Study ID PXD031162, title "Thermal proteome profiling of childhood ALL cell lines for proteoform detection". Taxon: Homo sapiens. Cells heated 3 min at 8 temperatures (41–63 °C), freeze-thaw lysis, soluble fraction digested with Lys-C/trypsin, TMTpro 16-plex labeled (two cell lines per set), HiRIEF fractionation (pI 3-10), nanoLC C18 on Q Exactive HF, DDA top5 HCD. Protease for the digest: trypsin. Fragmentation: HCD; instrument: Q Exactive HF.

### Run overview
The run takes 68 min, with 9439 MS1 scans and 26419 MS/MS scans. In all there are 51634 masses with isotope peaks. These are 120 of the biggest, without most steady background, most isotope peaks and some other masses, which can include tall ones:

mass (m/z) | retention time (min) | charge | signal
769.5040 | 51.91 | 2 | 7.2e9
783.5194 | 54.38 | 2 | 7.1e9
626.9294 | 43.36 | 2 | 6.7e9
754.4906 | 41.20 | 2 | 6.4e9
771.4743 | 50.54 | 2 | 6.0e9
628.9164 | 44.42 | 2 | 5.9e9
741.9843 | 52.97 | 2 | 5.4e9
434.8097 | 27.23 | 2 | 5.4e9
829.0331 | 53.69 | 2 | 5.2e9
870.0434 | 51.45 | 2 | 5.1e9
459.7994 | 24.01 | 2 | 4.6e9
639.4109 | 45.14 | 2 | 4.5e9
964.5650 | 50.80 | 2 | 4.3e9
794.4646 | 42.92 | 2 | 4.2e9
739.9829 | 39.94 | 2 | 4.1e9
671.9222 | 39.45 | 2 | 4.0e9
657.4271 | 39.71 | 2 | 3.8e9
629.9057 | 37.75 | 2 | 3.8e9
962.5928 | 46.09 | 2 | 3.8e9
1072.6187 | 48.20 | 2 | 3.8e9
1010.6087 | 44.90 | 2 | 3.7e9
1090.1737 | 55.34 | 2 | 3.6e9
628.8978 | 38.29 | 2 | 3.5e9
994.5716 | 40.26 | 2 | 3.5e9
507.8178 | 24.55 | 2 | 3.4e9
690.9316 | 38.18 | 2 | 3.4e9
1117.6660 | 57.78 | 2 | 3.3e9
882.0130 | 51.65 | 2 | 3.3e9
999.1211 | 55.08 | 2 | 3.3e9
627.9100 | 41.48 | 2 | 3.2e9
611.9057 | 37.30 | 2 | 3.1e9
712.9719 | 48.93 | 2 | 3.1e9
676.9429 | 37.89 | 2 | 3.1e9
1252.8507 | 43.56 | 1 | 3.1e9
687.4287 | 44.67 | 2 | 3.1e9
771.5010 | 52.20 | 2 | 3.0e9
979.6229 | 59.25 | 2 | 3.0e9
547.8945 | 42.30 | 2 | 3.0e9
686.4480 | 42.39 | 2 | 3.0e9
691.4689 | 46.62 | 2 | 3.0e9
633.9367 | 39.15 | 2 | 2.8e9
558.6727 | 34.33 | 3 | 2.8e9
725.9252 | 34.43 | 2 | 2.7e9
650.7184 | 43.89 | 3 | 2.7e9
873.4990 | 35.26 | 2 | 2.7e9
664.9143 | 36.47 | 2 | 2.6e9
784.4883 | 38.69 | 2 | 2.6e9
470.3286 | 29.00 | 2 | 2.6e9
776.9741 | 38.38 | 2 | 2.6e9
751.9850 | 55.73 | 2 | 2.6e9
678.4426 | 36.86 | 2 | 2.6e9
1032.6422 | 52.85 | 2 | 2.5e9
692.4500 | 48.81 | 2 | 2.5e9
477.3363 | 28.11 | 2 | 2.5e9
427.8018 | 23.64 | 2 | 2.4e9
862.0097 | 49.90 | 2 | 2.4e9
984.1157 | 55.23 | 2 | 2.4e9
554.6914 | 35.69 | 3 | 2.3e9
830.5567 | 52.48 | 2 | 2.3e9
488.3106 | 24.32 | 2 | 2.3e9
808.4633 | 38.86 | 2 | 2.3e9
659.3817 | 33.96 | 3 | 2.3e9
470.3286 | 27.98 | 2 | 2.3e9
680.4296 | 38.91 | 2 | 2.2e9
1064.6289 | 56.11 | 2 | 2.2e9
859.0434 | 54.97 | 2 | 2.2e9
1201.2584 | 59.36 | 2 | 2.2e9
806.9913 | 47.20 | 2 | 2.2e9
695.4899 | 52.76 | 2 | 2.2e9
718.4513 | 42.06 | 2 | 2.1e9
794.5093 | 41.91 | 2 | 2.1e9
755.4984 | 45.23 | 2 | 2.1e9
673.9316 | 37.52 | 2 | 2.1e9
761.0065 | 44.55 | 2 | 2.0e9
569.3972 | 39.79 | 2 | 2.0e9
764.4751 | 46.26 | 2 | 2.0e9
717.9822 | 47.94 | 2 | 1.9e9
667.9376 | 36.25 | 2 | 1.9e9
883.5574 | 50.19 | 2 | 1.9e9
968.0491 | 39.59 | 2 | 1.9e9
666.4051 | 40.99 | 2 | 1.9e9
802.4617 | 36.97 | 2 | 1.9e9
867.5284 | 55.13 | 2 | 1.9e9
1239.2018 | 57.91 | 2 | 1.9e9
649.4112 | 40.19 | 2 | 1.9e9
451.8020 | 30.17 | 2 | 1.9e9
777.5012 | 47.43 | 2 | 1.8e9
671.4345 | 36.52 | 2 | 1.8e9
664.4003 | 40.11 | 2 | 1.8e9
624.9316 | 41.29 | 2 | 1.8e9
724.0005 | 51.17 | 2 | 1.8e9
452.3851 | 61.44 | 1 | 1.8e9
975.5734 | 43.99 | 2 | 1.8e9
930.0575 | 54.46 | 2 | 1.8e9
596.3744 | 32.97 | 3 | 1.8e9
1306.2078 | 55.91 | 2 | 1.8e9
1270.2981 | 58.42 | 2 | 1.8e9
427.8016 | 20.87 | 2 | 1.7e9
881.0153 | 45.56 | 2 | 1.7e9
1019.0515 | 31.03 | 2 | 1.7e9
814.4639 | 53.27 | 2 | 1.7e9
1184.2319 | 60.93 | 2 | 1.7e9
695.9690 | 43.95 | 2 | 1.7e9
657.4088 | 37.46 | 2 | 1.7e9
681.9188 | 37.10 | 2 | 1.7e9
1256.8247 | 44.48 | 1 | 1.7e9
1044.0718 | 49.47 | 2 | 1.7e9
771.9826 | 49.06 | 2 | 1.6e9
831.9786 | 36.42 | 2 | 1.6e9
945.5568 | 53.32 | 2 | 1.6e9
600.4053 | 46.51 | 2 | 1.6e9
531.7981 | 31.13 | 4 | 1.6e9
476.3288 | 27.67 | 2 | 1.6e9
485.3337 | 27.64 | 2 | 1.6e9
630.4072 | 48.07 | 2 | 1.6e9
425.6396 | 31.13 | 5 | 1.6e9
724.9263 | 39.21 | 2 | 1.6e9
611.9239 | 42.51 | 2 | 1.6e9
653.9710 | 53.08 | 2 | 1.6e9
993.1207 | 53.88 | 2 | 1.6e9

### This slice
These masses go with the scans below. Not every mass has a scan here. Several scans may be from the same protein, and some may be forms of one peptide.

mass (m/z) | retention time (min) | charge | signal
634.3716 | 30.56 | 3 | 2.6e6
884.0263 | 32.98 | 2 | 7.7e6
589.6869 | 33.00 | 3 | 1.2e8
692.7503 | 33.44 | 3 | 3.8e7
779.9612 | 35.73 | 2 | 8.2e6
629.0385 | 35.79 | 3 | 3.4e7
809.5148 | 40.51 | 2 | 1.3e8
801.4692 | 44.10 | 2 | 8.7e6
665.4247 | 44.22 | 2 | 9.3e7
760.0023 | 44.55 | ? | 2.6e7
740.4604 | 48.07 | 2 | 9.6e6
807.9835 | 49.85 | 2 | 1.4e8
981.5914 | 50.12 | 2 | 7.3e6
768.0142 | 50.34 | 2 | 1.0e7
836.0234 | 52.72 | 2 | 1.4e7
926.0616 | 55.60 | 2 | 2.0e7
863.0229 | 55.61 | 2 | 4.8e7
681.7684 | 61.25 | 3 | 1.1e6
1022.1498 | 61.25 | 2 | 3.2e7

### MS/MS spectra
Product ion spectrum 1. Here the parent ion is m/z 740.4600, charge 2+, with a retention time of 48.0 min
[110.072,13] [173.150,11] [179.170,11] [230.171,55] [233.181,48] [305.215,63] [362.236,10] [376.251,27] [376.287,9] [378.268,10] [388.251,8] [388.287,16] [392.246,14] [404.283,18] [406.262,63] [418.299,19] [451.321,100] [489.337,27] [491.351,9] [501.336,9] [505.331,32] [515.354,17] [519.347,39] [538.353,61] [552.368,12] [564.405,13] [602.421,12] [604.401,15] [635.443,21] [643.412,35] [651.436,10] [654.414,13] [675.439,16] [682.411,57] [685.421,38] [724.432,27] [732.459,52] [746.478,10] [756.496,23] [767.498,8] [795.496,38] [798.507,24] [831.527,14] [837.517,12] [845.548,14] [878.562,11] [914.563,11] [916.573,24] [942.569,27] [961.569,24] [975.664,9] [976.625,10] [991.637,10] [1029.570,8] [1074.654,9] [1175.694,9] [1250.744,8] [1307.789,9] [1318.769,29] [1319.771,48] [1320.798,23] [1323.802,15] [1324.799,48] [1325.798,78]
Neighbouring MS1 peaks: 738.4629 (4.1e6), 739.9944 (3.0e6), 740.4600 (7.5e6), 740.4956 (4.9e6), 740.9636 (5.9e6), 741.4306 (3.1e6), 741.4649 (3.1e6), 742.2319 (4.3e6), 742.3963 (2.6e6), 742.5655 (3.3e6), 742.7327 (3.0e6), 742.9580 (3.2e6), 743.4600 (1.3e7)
Rank 1: (tmtpro)-TIYLFSK(tmtpro)
Posterior probability: 99%
Annotated peaks: 305.22 is tag ion, 378.27 is a1, 406.26 is b1, 451.32 is y1, 491.35 is a2, 501.34 is b2-H2O, 519.35 is b2, 538.35 is y2, 654.41 is a3, 682.41 is b3, 685.42 is y3, 767.50 is a4, 795.50 is b4, 798.51 is y4, 914.56 is a5, 942.57 is b5, 961.57 is y5, 1074.65 is y6

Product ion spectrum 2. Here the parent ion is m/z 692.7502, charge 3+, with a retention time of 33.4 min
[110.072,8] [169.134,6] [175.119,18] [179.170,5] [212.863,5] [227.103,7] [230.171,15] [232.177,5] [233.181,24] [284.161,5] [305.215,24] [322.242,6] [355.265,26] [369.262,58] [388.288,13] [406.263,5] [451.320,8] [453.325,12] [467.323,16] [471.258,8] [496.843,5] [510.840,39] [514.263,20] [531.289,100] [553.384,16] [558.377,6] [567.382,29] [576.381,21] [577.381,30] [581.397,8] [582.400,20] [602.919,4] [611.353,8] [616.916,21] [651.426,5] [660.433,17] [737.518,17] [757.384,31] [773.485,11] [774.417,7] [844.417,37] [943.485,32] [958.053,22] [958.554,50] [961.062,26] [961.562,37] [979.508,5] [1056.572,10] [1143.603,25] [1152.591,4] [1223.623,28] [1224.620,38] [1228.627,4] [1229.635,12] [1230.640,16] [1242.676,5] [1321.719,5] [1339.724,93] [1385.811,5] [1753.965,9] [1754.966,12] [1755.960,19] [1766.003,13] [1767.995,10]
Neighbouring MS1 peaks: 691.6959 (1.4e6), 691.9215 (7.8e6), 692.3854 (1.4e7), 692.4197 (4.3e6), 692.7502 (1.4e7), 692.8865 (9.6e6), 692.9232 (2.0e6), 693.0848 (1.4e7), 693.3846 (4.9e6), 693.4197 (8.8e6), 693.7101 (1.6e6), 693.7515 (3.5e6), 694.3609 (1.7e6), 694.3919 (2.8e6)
Rank 1: (tmtpro)-K(tmtpro)PVSIVSPEPGTTR
Posterior probability: 99%
Annotated peaks: 175.12 is y1, 227.10 is internal PE, 284.16 is internal PVS, 305.22 is tag ion, 369.26 is b1^2, 467.32 is b3^2, 510.84 is b4^2, 514.26 is y5-NH3, 531.29 is y5, 558.38 is b5-H2O^2, 567.38 is b5^2, 616.92 is b6^2, 651.43 is b7-H2O^2, 660.43 is b7^2, 737.52 is b1, 757.38 is y7, 773.49 is b9^2, 844.42 is y8, 943.49 is y9, 1056.57 is y10, 1143.60 is y11, 1242.68 is y12, 1321.72 is y13-H2O, 1339.72 is y13

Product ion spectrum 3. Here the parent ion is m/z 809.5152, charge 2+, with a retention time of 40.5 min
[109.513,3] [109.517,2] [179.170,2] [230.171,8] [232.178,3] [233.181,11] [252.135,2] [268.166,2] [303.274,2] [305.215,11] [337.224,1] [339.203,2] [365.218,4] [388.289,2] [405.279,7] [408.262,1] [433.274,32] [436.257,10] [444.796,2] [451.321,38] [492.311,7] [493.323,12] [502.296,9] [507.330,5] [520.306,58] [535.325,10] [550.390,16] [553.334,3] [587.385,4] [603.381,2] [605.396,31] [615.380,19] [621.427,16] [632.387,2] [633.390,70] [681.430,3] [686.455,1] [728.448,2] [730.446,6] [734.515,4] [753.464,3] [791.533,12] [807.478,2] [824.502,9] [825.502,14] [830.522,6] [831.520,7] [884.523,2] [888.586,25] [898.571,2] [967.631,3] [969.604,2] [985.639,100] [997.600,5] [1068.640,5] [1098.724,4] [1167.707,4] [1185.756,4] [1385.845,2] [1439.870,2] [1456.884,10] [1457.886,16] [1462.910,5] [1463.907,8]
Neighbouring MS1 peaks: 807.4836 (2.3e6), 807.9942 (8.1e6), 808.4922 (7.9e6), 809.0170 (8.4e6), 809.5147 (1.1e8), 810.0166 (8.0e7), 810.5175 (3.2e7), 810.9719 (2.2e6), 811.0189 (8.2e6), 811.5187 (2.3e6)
Rank 1: (tmtpro)-QSLPPGLAVK(tmtpro)
Posterior probability: 99%
Annotated peaks: 252.14 is internal PPG, 268.17 is internal PGL, 305.22 is tag ion, 339.20 is internal PGLA, 365.22 is internal LPPG, 405.28 is a1, 433.27 is b1, 436.26 is internal PPGLA, 444.80 is y6^2, 451.32 is y1, 492.31 is a2, 493.32 is y7^2, 502.30 is b2-H2O, 520.31 is b2, 535.33 is internal PPGLAV, 550.39 is y2, 605.40 is a3, 615.38 is b3-H2O, 621.43 is y3, 633.39 is b3, 730.45 is b4, 734.52 is y4, 791.53 is y5, 884.52 is b6, 888.59 is y6, 969.60 is a7, 985.64 is y7, 997.60 is b7, 1068.64 is b8, 1098.72 is y8, 1167.71 is b9, 1185.76 is y9

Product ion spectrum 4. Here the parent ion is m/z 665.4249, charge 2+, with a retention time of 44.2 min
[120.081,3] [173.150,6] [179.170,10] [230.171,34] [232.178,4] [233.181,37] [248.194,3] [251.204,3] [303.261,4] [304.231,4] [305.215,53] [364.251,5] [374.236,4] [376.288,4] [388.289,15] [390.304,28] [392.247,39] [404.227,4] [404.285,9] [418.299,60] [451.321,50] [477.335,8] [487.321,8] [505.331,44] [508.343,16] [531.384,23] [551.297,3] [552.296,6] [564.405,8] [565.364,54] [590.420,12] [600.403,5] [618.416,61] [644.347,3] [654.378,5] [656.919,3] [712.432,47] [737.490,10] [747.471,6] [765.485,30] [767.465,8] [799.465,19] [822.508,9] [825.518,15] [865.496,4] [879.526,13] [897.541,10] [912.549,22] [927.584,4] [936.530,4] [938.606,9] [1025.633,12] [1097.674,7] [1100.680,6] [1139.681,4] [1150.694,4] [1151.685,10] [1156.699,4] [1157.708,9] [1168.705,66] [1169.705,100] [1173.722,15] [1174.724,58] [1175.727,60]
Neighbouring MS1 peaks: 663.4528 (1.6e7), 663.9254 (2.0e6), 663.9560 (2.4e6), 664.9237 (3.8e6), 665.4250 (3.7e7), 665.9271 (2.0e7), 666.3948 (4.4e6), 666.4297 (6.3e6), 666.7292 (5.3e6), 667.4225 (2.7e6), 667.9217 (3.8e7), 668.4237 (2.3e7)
Rank 1: (tmtpro)-SLLFGGK(tmtpro)
Posterior probability: 99%
Annotated peaks: 120.08 is immonium F, 305.22 is tag ion, 364.25 is a1, 392.25 is b1, 451.32 is y1, 477.34 is a2, 487.32 is b2-H2O, 505.33 is b2, 508.34 is y2, 565.36 is y3, 590.42 is a3, 600.40 is b3-H2O, 618.42 is b3, 712.43 is y4, 737.49 is a4, 747.47 is b4-H2O, 765.49 is b4, 822.51 is b5, 825.52 is y5, 879.53 is b6, 938.61 is y6

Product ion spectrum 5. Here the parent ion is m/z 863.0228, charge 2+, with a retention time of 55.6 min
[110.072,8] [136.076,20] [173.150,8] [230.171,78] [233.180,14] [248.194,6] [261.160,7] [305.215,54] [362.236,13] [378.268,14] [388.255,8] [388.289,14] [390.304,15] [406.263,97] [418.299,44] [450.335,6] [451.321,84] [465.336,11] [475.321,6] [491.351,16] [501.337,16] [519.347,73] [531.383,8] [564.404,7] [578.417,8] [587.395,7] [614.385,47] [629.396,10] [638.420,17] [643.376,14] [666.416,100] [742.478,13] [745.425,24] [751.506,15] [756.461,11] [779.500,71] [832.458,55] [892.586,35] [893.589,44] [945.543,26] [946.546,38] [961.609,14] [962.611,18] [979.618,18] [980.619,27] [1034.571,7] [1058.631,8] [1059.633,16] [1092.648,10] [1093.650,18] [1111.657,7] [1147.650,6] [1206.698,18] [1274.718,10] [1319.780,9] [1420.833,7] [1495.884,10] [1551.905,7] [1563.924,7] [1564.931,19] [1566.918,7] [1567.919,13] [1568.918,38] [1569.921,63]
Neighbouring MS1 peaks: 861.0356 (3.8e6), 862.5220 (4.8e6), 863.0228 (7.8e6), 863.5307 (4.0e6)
Rank 1: (tmtpro)-TIFIISMYK(tmtpro) selected as M+1
Posterior probability: 99%
Annotated peaks: 136.08 is immonium Y, 261.16 is internal IF, 305.22 is tag ion, 378.27 is a1, 406.26 is b1, 451.32 is y1, 491.35 is a2, 501.34 is b2-H2O, 519.35 is b2, 614.39 is y2, 638.42 is a3, 666.42 is b3, 745.43 is y3, 751.51 is a4, 779.50 is b4, 832.46 is y4, 892.59 is b5, 893.59 is b5 13C, 945.54 is y5, 946.55 is y5 13C, 961.61 is b6-H2O, 962.61 is b6-H2O 13C, 979.62 is b6, 980.62 is b6 13C, 1058.63 is y6, 1059.63 is y6 13C, 1092.65 is b7-H2O, 1093.65 is b7-H2O 13C

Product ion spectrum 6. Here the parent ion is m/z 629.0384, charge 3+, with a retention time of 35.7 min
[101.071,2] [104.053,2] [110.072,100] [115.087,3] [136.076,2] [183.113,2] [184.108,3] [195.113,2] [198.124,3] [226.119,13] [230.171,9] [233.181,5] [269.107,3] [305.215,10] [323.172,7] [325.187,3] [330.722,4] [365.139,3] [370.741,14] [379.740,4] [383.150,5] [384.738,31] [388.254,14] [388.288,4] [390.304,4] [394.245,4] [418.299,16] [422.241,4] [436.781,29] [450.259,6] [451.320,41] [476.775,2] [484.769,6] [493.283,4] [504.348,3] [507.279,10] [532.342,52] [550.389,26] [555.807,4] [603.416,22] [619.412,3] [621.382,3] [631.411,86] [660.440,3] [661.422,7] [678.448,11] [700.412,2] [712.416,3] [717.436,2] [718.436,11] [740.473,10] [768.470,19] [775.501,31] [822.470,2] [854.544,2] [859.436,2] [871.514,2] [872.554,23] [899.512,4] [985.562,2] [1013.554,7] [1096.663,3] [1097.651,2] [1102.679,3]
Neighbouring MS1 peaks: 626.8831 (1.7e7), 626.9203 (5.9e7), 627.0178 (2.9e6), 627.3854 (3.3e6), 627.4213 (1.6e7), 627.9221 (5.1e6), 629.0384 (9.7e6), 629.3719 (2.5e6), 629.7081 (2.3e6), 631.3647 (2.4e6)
Rank 1: (tmtpro)-LNVHMNPPQVK(tmtpro)
Posterior probability: 99%
Annotated peaks: 101.07 is immonium Q, 104.05 is immonium M, 110.07 is immonium H, 195.11 is internal PP, 198.12 is internal PQ-CO, 226.12 is internal PQ, 269.11 is internal HM, 305.22 is tag ion, 323.17 is internal PPQ, 325.19 is internal PQV, 379.74 is y4-NH3^2, 383.15 is internal HMN, 384.74 is b4^2, 388.25 is y4^2, 390.30 is a1, 418.30 is b1, 422.24 is internal PPQV, 436.78 is y5^2, 450.26 is b5^2, 451.32 is y1, 504.35 is a2, 507.28 is b6^2, 532.34 is b2, 550.39 is y2, 555.81 is b7^2, 603.42 is a3, 631.41 is b3, 660.44 is y3-H2O, 661.42 is y3-NH3, 678.45 is y3, 740.47 is a4, 768.47 is b4, 775.50 is y4, 871.51 is a5, 872.55 is y5, 899.51 is b5, 985.56 is a6, 1013.55 is b6

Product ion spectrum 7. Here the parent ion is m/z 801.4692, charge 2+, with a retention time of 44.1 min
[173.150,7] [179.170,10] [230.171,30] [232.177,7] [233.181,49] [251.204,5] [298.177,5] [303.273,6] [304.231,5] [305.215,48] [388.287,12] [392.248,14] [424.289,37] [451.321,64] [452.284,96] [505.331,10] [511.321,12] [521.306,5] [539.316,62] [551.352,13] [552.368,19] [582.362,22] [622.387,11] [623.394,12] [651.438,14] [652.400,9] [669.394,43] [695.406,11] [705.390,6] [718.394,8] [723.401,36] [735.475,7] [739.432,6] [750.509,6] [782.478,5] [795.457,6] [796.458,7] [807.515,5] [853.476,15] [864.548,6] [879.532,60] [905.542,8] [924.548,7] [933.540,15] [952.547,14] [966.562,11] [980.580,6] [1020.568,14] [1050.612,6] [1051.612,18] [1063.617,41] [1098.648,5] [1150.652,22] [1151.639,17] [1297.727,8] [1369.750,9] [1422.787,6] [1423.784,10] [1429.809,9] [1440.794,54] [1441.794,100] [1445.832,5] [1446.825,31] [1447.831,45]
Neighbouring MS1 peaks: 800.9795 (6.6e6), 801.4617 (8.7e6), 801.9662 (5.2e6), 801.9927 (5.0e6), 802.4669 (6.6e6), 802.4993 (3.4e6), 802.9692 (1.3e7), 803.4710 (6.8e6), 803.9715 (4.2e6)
Rank 1: (tmtpro)-FSPSPLSMK(tmtpro)
Posterior probability: 99%
Annotated peaks: 298.18 is internal SPL, 305.22 is tag ion, 424.29 is a1, 451.32 is y1, 452.28 is b1, 511.32 is a2, 521.31 is b2-H2O, 539.32 is b2, 582.36 is y2, 669.39 is y3, 695.41 is a4, 705.39 is b4-H2O, 723.40 is b4, 782.48 is y4, 879.53 is y5, 905.54 is a6, 933.54 is b6, 966.56 is y6, 1020.57 is b7, 1063.62 is y7, 1150.65 is y8

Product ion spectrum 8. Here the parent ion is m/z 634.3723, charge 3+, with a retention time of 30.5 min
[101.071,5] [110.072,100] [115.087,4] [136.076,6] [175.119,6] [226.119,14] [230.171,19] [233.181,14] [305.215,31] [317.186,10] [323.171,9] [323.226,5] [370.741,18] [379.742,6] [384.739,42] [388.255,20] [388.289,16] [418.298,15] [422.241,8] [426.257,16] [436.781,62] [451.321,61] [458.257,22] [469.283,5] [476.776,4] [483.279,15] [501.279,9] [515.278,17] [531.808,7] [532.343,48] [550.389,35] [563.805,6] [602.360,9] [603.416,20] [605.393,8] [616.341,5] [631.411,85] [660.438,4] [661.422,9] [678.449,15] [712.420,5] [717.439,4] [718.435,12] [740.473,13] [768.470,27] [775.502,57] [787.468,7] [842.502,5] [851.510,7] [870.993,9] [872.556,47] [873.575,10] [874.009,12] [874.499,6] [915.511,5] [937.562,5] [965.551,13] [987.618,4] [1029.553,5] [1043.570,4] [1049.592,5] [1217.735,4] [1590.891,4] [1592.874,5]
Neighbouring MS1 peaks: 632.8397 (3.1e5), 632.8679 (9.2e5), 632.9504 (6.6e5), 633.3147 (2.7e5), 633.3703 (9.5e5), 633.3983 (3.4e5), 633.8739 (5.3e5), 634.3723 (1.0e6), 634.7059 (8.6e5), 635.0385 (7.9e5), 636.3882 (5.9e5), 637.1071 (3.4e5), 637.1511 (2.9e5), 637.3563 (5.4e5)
Against scan 6, the neutral mass is about 16.00 Da heavier. Shared peaks include that scan's b4^2, y1, y2, y3, y4, y4^2, y5 and y5^2. Moved by the same mass, divided by the ion's charge: that scan's b5 to 915.51, b5^2 to 458.26, b6 to 1029.55, b6^2 to 515.28, b7^2 to 563.81.
Rank 1: (tmtpro)-LNVHM(ox)NPPQVK(tmtpro)
Posterior probability: 99%
Annotated peaks: 101.07 is immonium Q, 110.07 is immonium H, 226.12 is internal PQ, 305.22 is tag ion, 323.17 is internal PPQ, 379.74 is y4-NH3^2, 384.74 is b4^2, 388.26 is y4^2, 418.30 is b1, 422.24 is internal PPQV, 436.78 is y5^2, 451.32 is y1, 458.26 is b5^2, 515.28 is b6^2, 532.34 is b2, 550.39 is y2, 563.81 is b7^2, 603.42 is a3, 631.41 is b3, 660.44 is y3-H2O, 661.42 is y3-NH3, 678.45 is y3, 740.47 is a4, 768.47 is b4, 775.50 is y4, 851.51 is b5-CH4SO, 872.56 is y5, 915.51 is b5, 965.55 is b6-CH4SO, 1029.55 is b6

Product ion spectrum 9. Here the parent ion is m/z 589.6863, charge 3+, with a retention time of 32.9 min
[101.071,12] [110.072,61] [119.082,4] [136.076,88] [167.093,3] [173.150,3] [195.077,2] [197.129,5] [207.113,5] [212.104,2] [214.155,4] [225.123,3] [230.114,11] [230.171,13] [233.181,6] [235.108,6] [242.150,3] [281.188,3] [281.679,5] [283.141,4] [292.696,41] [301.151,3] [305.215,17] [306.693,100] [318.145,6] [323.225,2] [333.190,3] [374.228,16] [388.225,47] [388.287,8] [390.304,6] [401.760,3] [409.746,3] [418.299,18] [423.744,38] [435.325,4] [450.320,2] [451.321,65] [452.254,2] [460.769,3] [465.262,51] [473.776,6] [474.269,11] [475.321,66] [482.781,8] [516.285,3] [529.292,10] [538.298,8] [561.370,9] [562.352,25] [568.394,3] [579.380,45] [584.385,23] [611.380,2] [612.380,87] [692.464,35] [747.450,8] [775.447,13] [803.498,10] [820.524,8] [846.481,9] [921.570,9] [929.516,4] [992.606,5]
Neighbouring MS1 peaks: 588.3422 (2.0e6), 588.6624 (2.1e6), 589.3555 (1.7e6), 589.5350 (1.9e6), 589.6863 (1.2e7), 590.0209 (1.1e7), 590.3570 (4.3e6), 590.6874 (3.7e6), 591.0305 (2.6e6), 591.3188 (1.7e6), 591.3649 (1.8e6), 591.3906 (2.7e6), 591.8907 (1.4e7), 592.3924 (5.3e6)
Rank 1: (tmtpro)-LGHYATQLQK(tmtpro)
Posterior probability: 99%
Annotated peaks: 101.07 is immonium Q, 110.07 is immonium H, 136.08 is immonium Y, 207.11 is internal YA-CO, 212.10 is internal TQ-H2O, 214.16 is internal QL-CO, 230.11 is internal TQ, 235.11 is internal YA, 242.15 is internal QL, 281.68 is y2-NH3^2, 283.14 is internal ATQ-H2O, 301.15 is internal ATQ, 305.22 is tag ion, 306.69 is b3^2, 388.23 is b4^2, 390.30 is a1, 418.30 is b1, 423.74 is b5^2, 451.32 is y1, 465.26 is b6-H2O^2, 474.27 is b6^2, 475.32 is b2, 529.29 is b7-H2O^2, 538.30 is b7^2, 561.37 is y2-H2O, 562.35 is y2-NH3, 579.38 is y2, 584.39 is a3, 612.38 is b3, 692.46 is y3, 747.45 is a4, 775.45 is b4, 803.50 is y4-NH3, 820.52 is y4, 846.48 is b5, 921.57 is y5, 929.52 is b6-H2O, 992.61 is y6

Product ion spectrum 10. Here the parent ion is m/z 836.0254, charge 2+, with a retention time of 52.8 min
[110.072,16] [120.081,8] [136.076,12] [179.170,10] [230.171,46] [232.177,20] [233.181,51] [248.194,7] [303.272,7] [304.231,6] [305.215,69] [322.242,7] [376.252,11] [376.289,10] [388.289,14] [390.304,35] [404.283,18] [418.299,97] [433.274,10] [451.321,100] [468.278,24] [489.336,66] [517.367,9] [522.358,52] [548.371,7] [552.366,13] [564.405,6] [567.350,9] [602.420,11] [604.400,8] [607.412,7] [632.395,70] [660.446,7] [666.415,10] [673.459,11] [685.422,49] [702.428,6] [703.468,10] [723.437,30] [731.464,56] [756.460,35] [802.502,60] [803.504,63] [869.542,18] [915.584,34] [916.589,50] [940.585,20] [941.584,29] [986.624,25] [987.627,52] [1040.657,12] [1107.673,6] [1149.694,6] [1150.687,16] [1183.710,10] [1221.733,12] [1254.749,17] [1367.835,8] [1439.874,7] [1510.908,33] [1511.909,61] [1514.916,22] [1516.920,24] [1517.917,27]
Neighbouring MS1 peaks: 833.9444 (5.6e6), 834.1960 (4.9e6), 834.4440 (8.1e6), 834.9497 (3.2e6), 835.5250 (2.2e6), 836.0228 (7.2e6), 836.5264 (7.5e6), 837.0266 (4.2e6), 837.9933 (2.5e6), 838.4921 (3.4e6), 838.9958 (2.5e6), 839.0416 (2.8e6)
Rank 1: (tmtpro)-LAE(me)VALAYAK(tmtpro)
Posterior probability: 90%
Annotated peaks: 136.08 is immonium Y, 305.22 is tag ion, 390.30 is a1, 418.30 is b1, 451.32 is y1, 489.34 is b2, 522.36 is y2, 604.40 is a3, 632.40 is b3, 685.42 is y3, 703.47 is a4, 731.46 is b4, 756.46 is y4, 802.50 is b5, 803.50 is b5 13C, 869.54 is y5, 915.58 is b6, 940.59 is y6, 986.62 is b7, 1149.69 is b8

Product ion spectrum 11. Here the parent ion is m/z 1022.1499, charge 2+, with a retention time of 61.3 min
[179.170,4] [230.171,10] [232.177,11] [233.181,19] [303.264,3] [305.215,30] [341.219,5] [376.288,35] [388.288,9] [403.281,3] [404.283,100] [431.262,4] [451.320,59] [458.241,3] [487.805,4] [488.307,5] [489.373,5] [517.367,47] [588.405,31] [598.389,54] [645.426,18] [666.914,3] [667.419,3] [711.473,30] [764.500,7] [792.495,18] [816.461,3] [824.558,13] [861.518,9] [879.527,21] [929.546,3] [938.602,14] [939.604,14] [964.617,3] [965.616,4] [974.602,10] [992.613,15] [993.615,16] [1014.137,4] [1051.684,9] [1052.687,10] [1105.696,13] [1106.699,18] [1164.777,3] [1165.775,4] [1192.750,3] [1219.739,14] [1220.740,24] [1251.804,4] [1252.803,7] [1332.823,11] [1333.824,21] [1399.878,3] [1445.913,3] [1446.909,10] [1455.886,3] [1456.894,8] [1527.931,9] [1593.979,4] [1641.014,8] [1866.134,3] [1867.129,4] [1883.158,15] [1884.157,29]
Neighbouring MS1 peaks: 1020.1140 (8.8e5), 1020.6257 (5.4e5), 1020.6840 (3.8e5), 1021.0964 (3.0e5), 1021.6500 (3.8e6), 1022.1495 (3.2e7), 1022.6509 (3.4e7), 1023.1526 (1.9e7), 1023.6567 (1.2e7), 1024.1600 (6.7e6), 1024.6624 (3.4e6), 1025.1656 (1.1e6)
Rank 1: (tmtpro)-VIAGFSLLNLLFK(tmtpro)
Posterior probability: 99%
Annotated peaks: 305.22 is tag ion, 341.22 is internal LLN, 376.29 is a1, 404.28 is b1, 451.32 is y1, 489.37 is a2, 517.37 is b2, 588.41 is b3, 598.39 is y2, 645.43 is b4, 711.47 is y3, 764.50 is a5, 792.50 is b5, 824.56 is y4, 861.52 is b6-H2O, 879.53 is b6, 938.60 is y5, 939.60 is y5 13C, 964.62 is a7, 974.60 is b7-H2O, 992.61 is b7, 993.62 is b7 13C, 1051.68 is y6, 1052.69 is y6 13C, 1105.70 is b8, 1164.78 is y7, 1165.78 is y7 13C, 1219.74 is b9, 1251.80 is y8, 1332.82 is b10, 1445.91 is b11, 1455.89 is y10

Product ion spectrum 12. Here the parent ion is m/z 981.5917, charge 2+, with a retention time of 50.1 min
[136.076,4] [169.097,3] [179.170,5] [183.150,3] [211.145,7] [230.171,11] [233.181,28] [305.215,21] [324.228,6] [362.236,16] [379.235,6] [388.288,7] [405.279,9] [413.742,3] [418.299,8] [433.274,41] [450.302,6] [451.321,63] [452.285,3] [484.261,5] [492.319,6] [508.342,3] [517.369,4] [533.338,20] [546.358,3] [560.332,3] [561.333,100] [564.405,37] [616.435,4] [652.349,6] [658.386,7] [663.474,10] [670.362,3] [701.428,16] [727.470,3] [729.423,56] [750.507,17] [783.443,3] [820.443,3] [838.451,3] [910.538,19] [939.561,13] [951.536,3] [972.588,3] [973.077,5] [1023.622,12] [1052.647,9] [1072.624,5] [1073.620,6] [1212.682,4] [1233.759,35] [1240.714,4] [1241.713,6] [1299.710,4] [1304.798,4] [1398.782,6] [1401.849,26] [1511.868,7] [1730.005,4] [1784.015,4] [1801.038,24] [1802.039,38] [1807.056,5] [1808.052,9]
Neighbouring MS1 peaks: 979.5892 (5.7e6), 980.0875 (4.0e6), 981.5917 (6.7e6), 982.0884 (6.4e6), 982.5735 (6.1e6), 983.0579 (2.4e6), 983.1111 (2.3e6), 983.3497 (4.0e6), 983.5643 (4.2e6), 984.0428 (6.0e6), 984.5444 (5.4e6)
Rank 1: (tmtpro)-GAQPAPLLC(cam)SVLK(tmtpro)
Posterior probability: 99%
Annotated peaks: 169.10 is internal PA, 183.15 is internal PL-CO, 211.15 is internal PL, 305.22 is tag ion, 324.23 is internal PLL, 362.24 is b1, 379.24 is internal PAPL, 405.28 is a2, 433.27 is b2, 451.32 is y1, 484.26 is internal PLLC(cam), 492.32 is internal PAPLL, 533.34 is a3, 561.33 is b3, 564.41 is y2, 652.35 is internal PAPLLC(cam), 658.39 is b4, 663.47 is y3, 670.36 is internal PLLC(cam)SV, 701.43 is y10^2, 729.42 is b5, 750.51 is y4, 910.54 is y5, 939.56 is b7, 972.59 is parent-H2O^2, 973.08 is parent-NH3^2, 1023.62 is y6, 1052.65 is b8, 1212.68 is b9, 1233.76 is y8, 1299.71 is b10, 1304.80 is y9, 1398.78 is b11, 1401.85 is y10, 1511.87 is b12

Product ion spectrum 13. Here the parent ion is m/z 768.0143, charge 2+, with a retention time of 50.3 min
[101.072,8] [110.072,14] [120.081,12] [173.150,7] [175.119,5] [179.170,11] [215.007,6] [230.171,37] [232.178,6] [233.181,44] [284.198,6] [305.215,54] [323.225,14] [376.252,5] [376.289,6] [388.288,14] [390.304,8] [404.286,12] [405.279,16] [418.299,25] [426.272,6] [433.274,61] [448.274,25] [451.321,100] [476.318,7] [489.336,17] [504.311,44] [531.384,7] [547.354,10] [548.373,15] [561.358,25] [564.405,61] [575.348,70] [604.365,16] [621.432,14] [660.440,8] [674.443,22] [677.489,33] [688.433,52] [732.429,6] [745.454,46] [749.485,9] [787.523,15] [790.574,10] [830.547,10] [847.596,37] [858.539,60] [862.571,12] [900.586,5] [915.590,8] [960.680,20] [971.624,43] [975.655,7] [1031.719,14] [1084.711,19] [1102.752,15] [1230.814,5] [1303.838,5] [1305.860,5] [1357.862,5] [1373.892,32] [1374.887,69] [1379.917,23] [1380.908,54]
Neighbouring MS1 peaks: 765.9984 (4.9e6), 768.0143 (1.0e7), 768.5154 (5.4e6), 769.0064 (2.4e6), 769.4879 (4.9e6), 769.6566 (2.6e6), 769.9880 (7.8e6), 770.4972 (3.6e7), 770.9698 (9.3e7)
Rank 1: (tmtpro)-QAALGLILK(tmtpro)
Posterior probability: 99%
Annotated peaks: 101.07 is immonium Q, 284.20 is internal LGL, 305.22 is tag ion, 405.28 is a1, 433.27 is b1, 451.32 is y1, 476.32 is a2, 504.31 is b2, 547.35 is a3, 564.41 is y2, 575.35 is b3, 660.44 is a4, 677.49 is y3, 688.43 is b4, 745.45 is b5, 790.57 is y4, 830.55 is a6, 847.60 is y5, 858.54 is b6, 960.68 is y6, 971.62 is b7, 1031.72 is y7, 1084.71 is b8, 1102.75 is y8

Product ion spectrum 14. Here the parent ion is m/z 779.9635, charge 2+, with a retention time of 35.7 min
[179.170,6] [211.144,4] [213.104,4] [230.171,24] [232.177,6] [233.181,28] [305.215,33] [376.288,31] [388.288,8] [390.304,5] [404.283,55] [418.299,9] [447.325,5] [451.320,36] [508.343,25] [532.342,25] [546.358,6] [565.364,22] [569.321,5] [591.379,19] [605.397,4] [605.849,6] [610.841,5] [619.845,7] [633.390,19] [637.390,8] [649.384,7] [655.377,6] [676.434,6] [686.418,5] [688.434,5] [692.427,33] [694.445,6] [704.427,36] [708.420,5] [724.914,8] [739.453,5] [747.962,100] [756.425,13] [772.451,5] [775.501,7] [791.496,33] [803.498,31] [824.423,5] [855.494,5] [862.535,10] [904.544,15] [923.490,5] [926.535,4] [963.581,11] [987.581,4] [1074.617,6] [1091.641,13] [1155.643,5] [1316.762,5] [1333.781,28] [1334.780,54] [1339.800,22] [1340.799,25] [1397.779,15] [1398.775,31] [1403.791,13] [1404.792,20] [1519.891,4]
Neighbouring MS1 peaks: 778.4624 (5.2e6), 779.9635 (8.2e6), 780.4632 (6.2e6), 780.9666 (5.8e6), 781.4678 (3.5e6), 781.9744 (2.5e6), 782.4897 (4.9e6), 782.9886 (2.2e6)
Rank 1: (tmtpro)-VQTAVTM(ox)GK(tmtpro)
Posterior probability: 99%
Annotated peaks: 305.22 is tag ion, 376.29 is a1, 404.28 is b1, 451.32 is y1, 508.34 is y2, 532.34 is b2, 569.32 is y8-H2O^2, 591.38 is y3-CH4SO, 605.40 is a3, 633.39 is b3, 655.38 is y3, 676.43 is a4, 686.42 is b4-H2O, 692.43 is y4-CH4SO, 704.43 is b4, 747.96 is parent-CH4SO^2, 756.43 is y4, 775.50 is a5, 791.50 is y5-CH4SO, 803.50 is b5, 855.49 is y5, 862.54 is y6-CH4SO, 904.54 is b6, 926.54 is y6, 963.58 is y7-CH4SO, 987.58 is b7-CH4SO, 1091.64 is y8-CH4SO, 1155.64 is y8

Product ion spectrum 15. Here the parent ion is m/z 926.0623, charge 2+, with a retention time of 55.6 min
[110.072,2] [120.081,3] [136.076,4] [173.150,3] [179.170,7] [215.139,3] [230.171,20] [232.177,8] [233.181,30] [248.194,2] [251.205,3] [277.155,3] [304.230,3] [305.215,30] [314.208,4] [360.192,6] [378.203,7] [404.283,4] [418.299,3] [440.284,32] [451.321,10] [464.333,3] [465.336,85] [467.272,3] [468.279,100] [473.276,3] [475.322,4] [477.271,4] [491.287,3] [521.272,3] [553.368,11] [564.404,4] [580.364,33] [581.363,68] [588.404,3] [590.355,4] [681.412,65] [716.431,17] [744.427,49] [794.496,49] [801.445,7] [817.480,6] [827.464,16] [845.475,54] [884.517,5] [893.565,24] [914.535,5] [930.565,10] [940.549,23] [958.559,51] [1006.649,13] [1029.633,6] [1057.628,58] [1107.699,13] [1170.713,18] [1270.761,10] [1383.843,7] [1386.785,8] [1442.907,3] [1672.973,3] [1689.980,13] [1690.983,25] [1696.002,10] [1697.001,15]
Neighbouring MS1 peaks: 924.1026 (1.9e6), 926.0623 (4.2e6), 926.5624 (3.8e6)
Rank 1: no reliable match

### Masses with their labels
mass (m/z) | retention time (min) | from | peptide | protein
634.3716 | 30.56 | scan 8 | (tmtpro)-LNVHM(ox)NPPQVK(tmtpro) | STAT5A (or a close relative)
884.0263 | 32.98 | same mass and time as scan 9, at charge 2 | (tmtpro)-LGHYATQLQK(tmtpro) | STAT5A
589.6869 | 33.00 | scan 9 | (tmtpro)-LGHYATQLQK(tmtpro) | STAT5A
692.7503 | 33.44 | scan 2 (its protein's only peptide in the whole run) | (tmtpro)-K(tmtpro)PVSIVSPEPGTTR | GTPBP3 (rests on one peptide)
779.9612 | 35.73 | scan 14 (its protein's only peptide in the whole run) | (tmtpro)-VQTAVTM(ox)GK(tmtpro) | CHMP1B (rests on one peptide)
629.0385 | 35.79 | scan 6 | (tmtpro)-LNVHMNPPQVK(tmtpro) | STAT5A (or a close relative)
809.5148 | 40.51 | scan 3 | (tmtpro)-QSLPPGLAVK(tmtpro) | RPL38
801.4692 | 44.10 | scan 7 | (tmtpro)-FSPSPLSMK(tmtpro) | PDK1 (or a close relative)
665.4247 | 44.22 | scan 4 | (tmtpro)-SLLFGGK(tmtpro) | PDK1
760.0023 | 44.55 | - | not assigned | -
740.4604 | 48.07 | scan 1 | (tmtpro)-TIYLFSK(tmtpro) | MCCC1
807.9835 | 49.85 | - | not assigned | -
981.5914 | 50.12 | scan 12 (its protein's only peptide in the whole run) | (tmtpro)-GAQPAPLLC(cam)SVLK(tmtpro) | LRRC41 (rests on one peptide)
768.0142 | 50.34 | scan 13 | (tmtpro)-QAALGLILK(tmtpro) | MCCC1
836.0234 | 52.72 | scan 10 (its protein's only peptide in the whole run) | (tmtpro)-LAE(me)VALAYAK(tmtpro) | ALAD (rests on one peptide)
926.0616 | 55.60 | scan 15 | not assigned | -
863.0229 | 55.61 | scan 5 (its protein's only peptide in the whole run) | (tmtpro)-TIFIISMYK(tmtpro) selected as M+1 | IL18 (rests on one peptide)
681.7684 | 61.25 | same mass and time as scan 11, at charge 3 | (tmtpro)-VIAGFSLLNLLFK(tmtpro) | VAT1L
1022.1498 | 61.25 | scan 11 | (tmtpro)-VIAGFSLLNLLFK(tmtpro) | VAT1L

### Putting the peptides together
- Scans 1 and 13: 2 peptides of Methylcrotonoyl-CoA carboxylase subunit alpha, mitochondrial (MCCC1, Q96RQ3). These scans cover residues 510-518 and 617-623 of its 725 residues.
- Scans 4 and 7: 2 peptides of [Pyruvate dehydrogenase (acetyl-transferring)] kinase isozyme 1, mitochondrial (PDK1, Q15118). These scans cover residues 52-60 and 199-205 of its 436 residues. 1 of the peptides could also come from a close relative.
- Scans 6, 8 and 9: 2 peptides of Signal transducer and activator of transcription 5A (STAT5A, P42229). These scans cover residues 87-96 and 360-370 of its 794 residues. 1 of the peptides could also come from a close relative.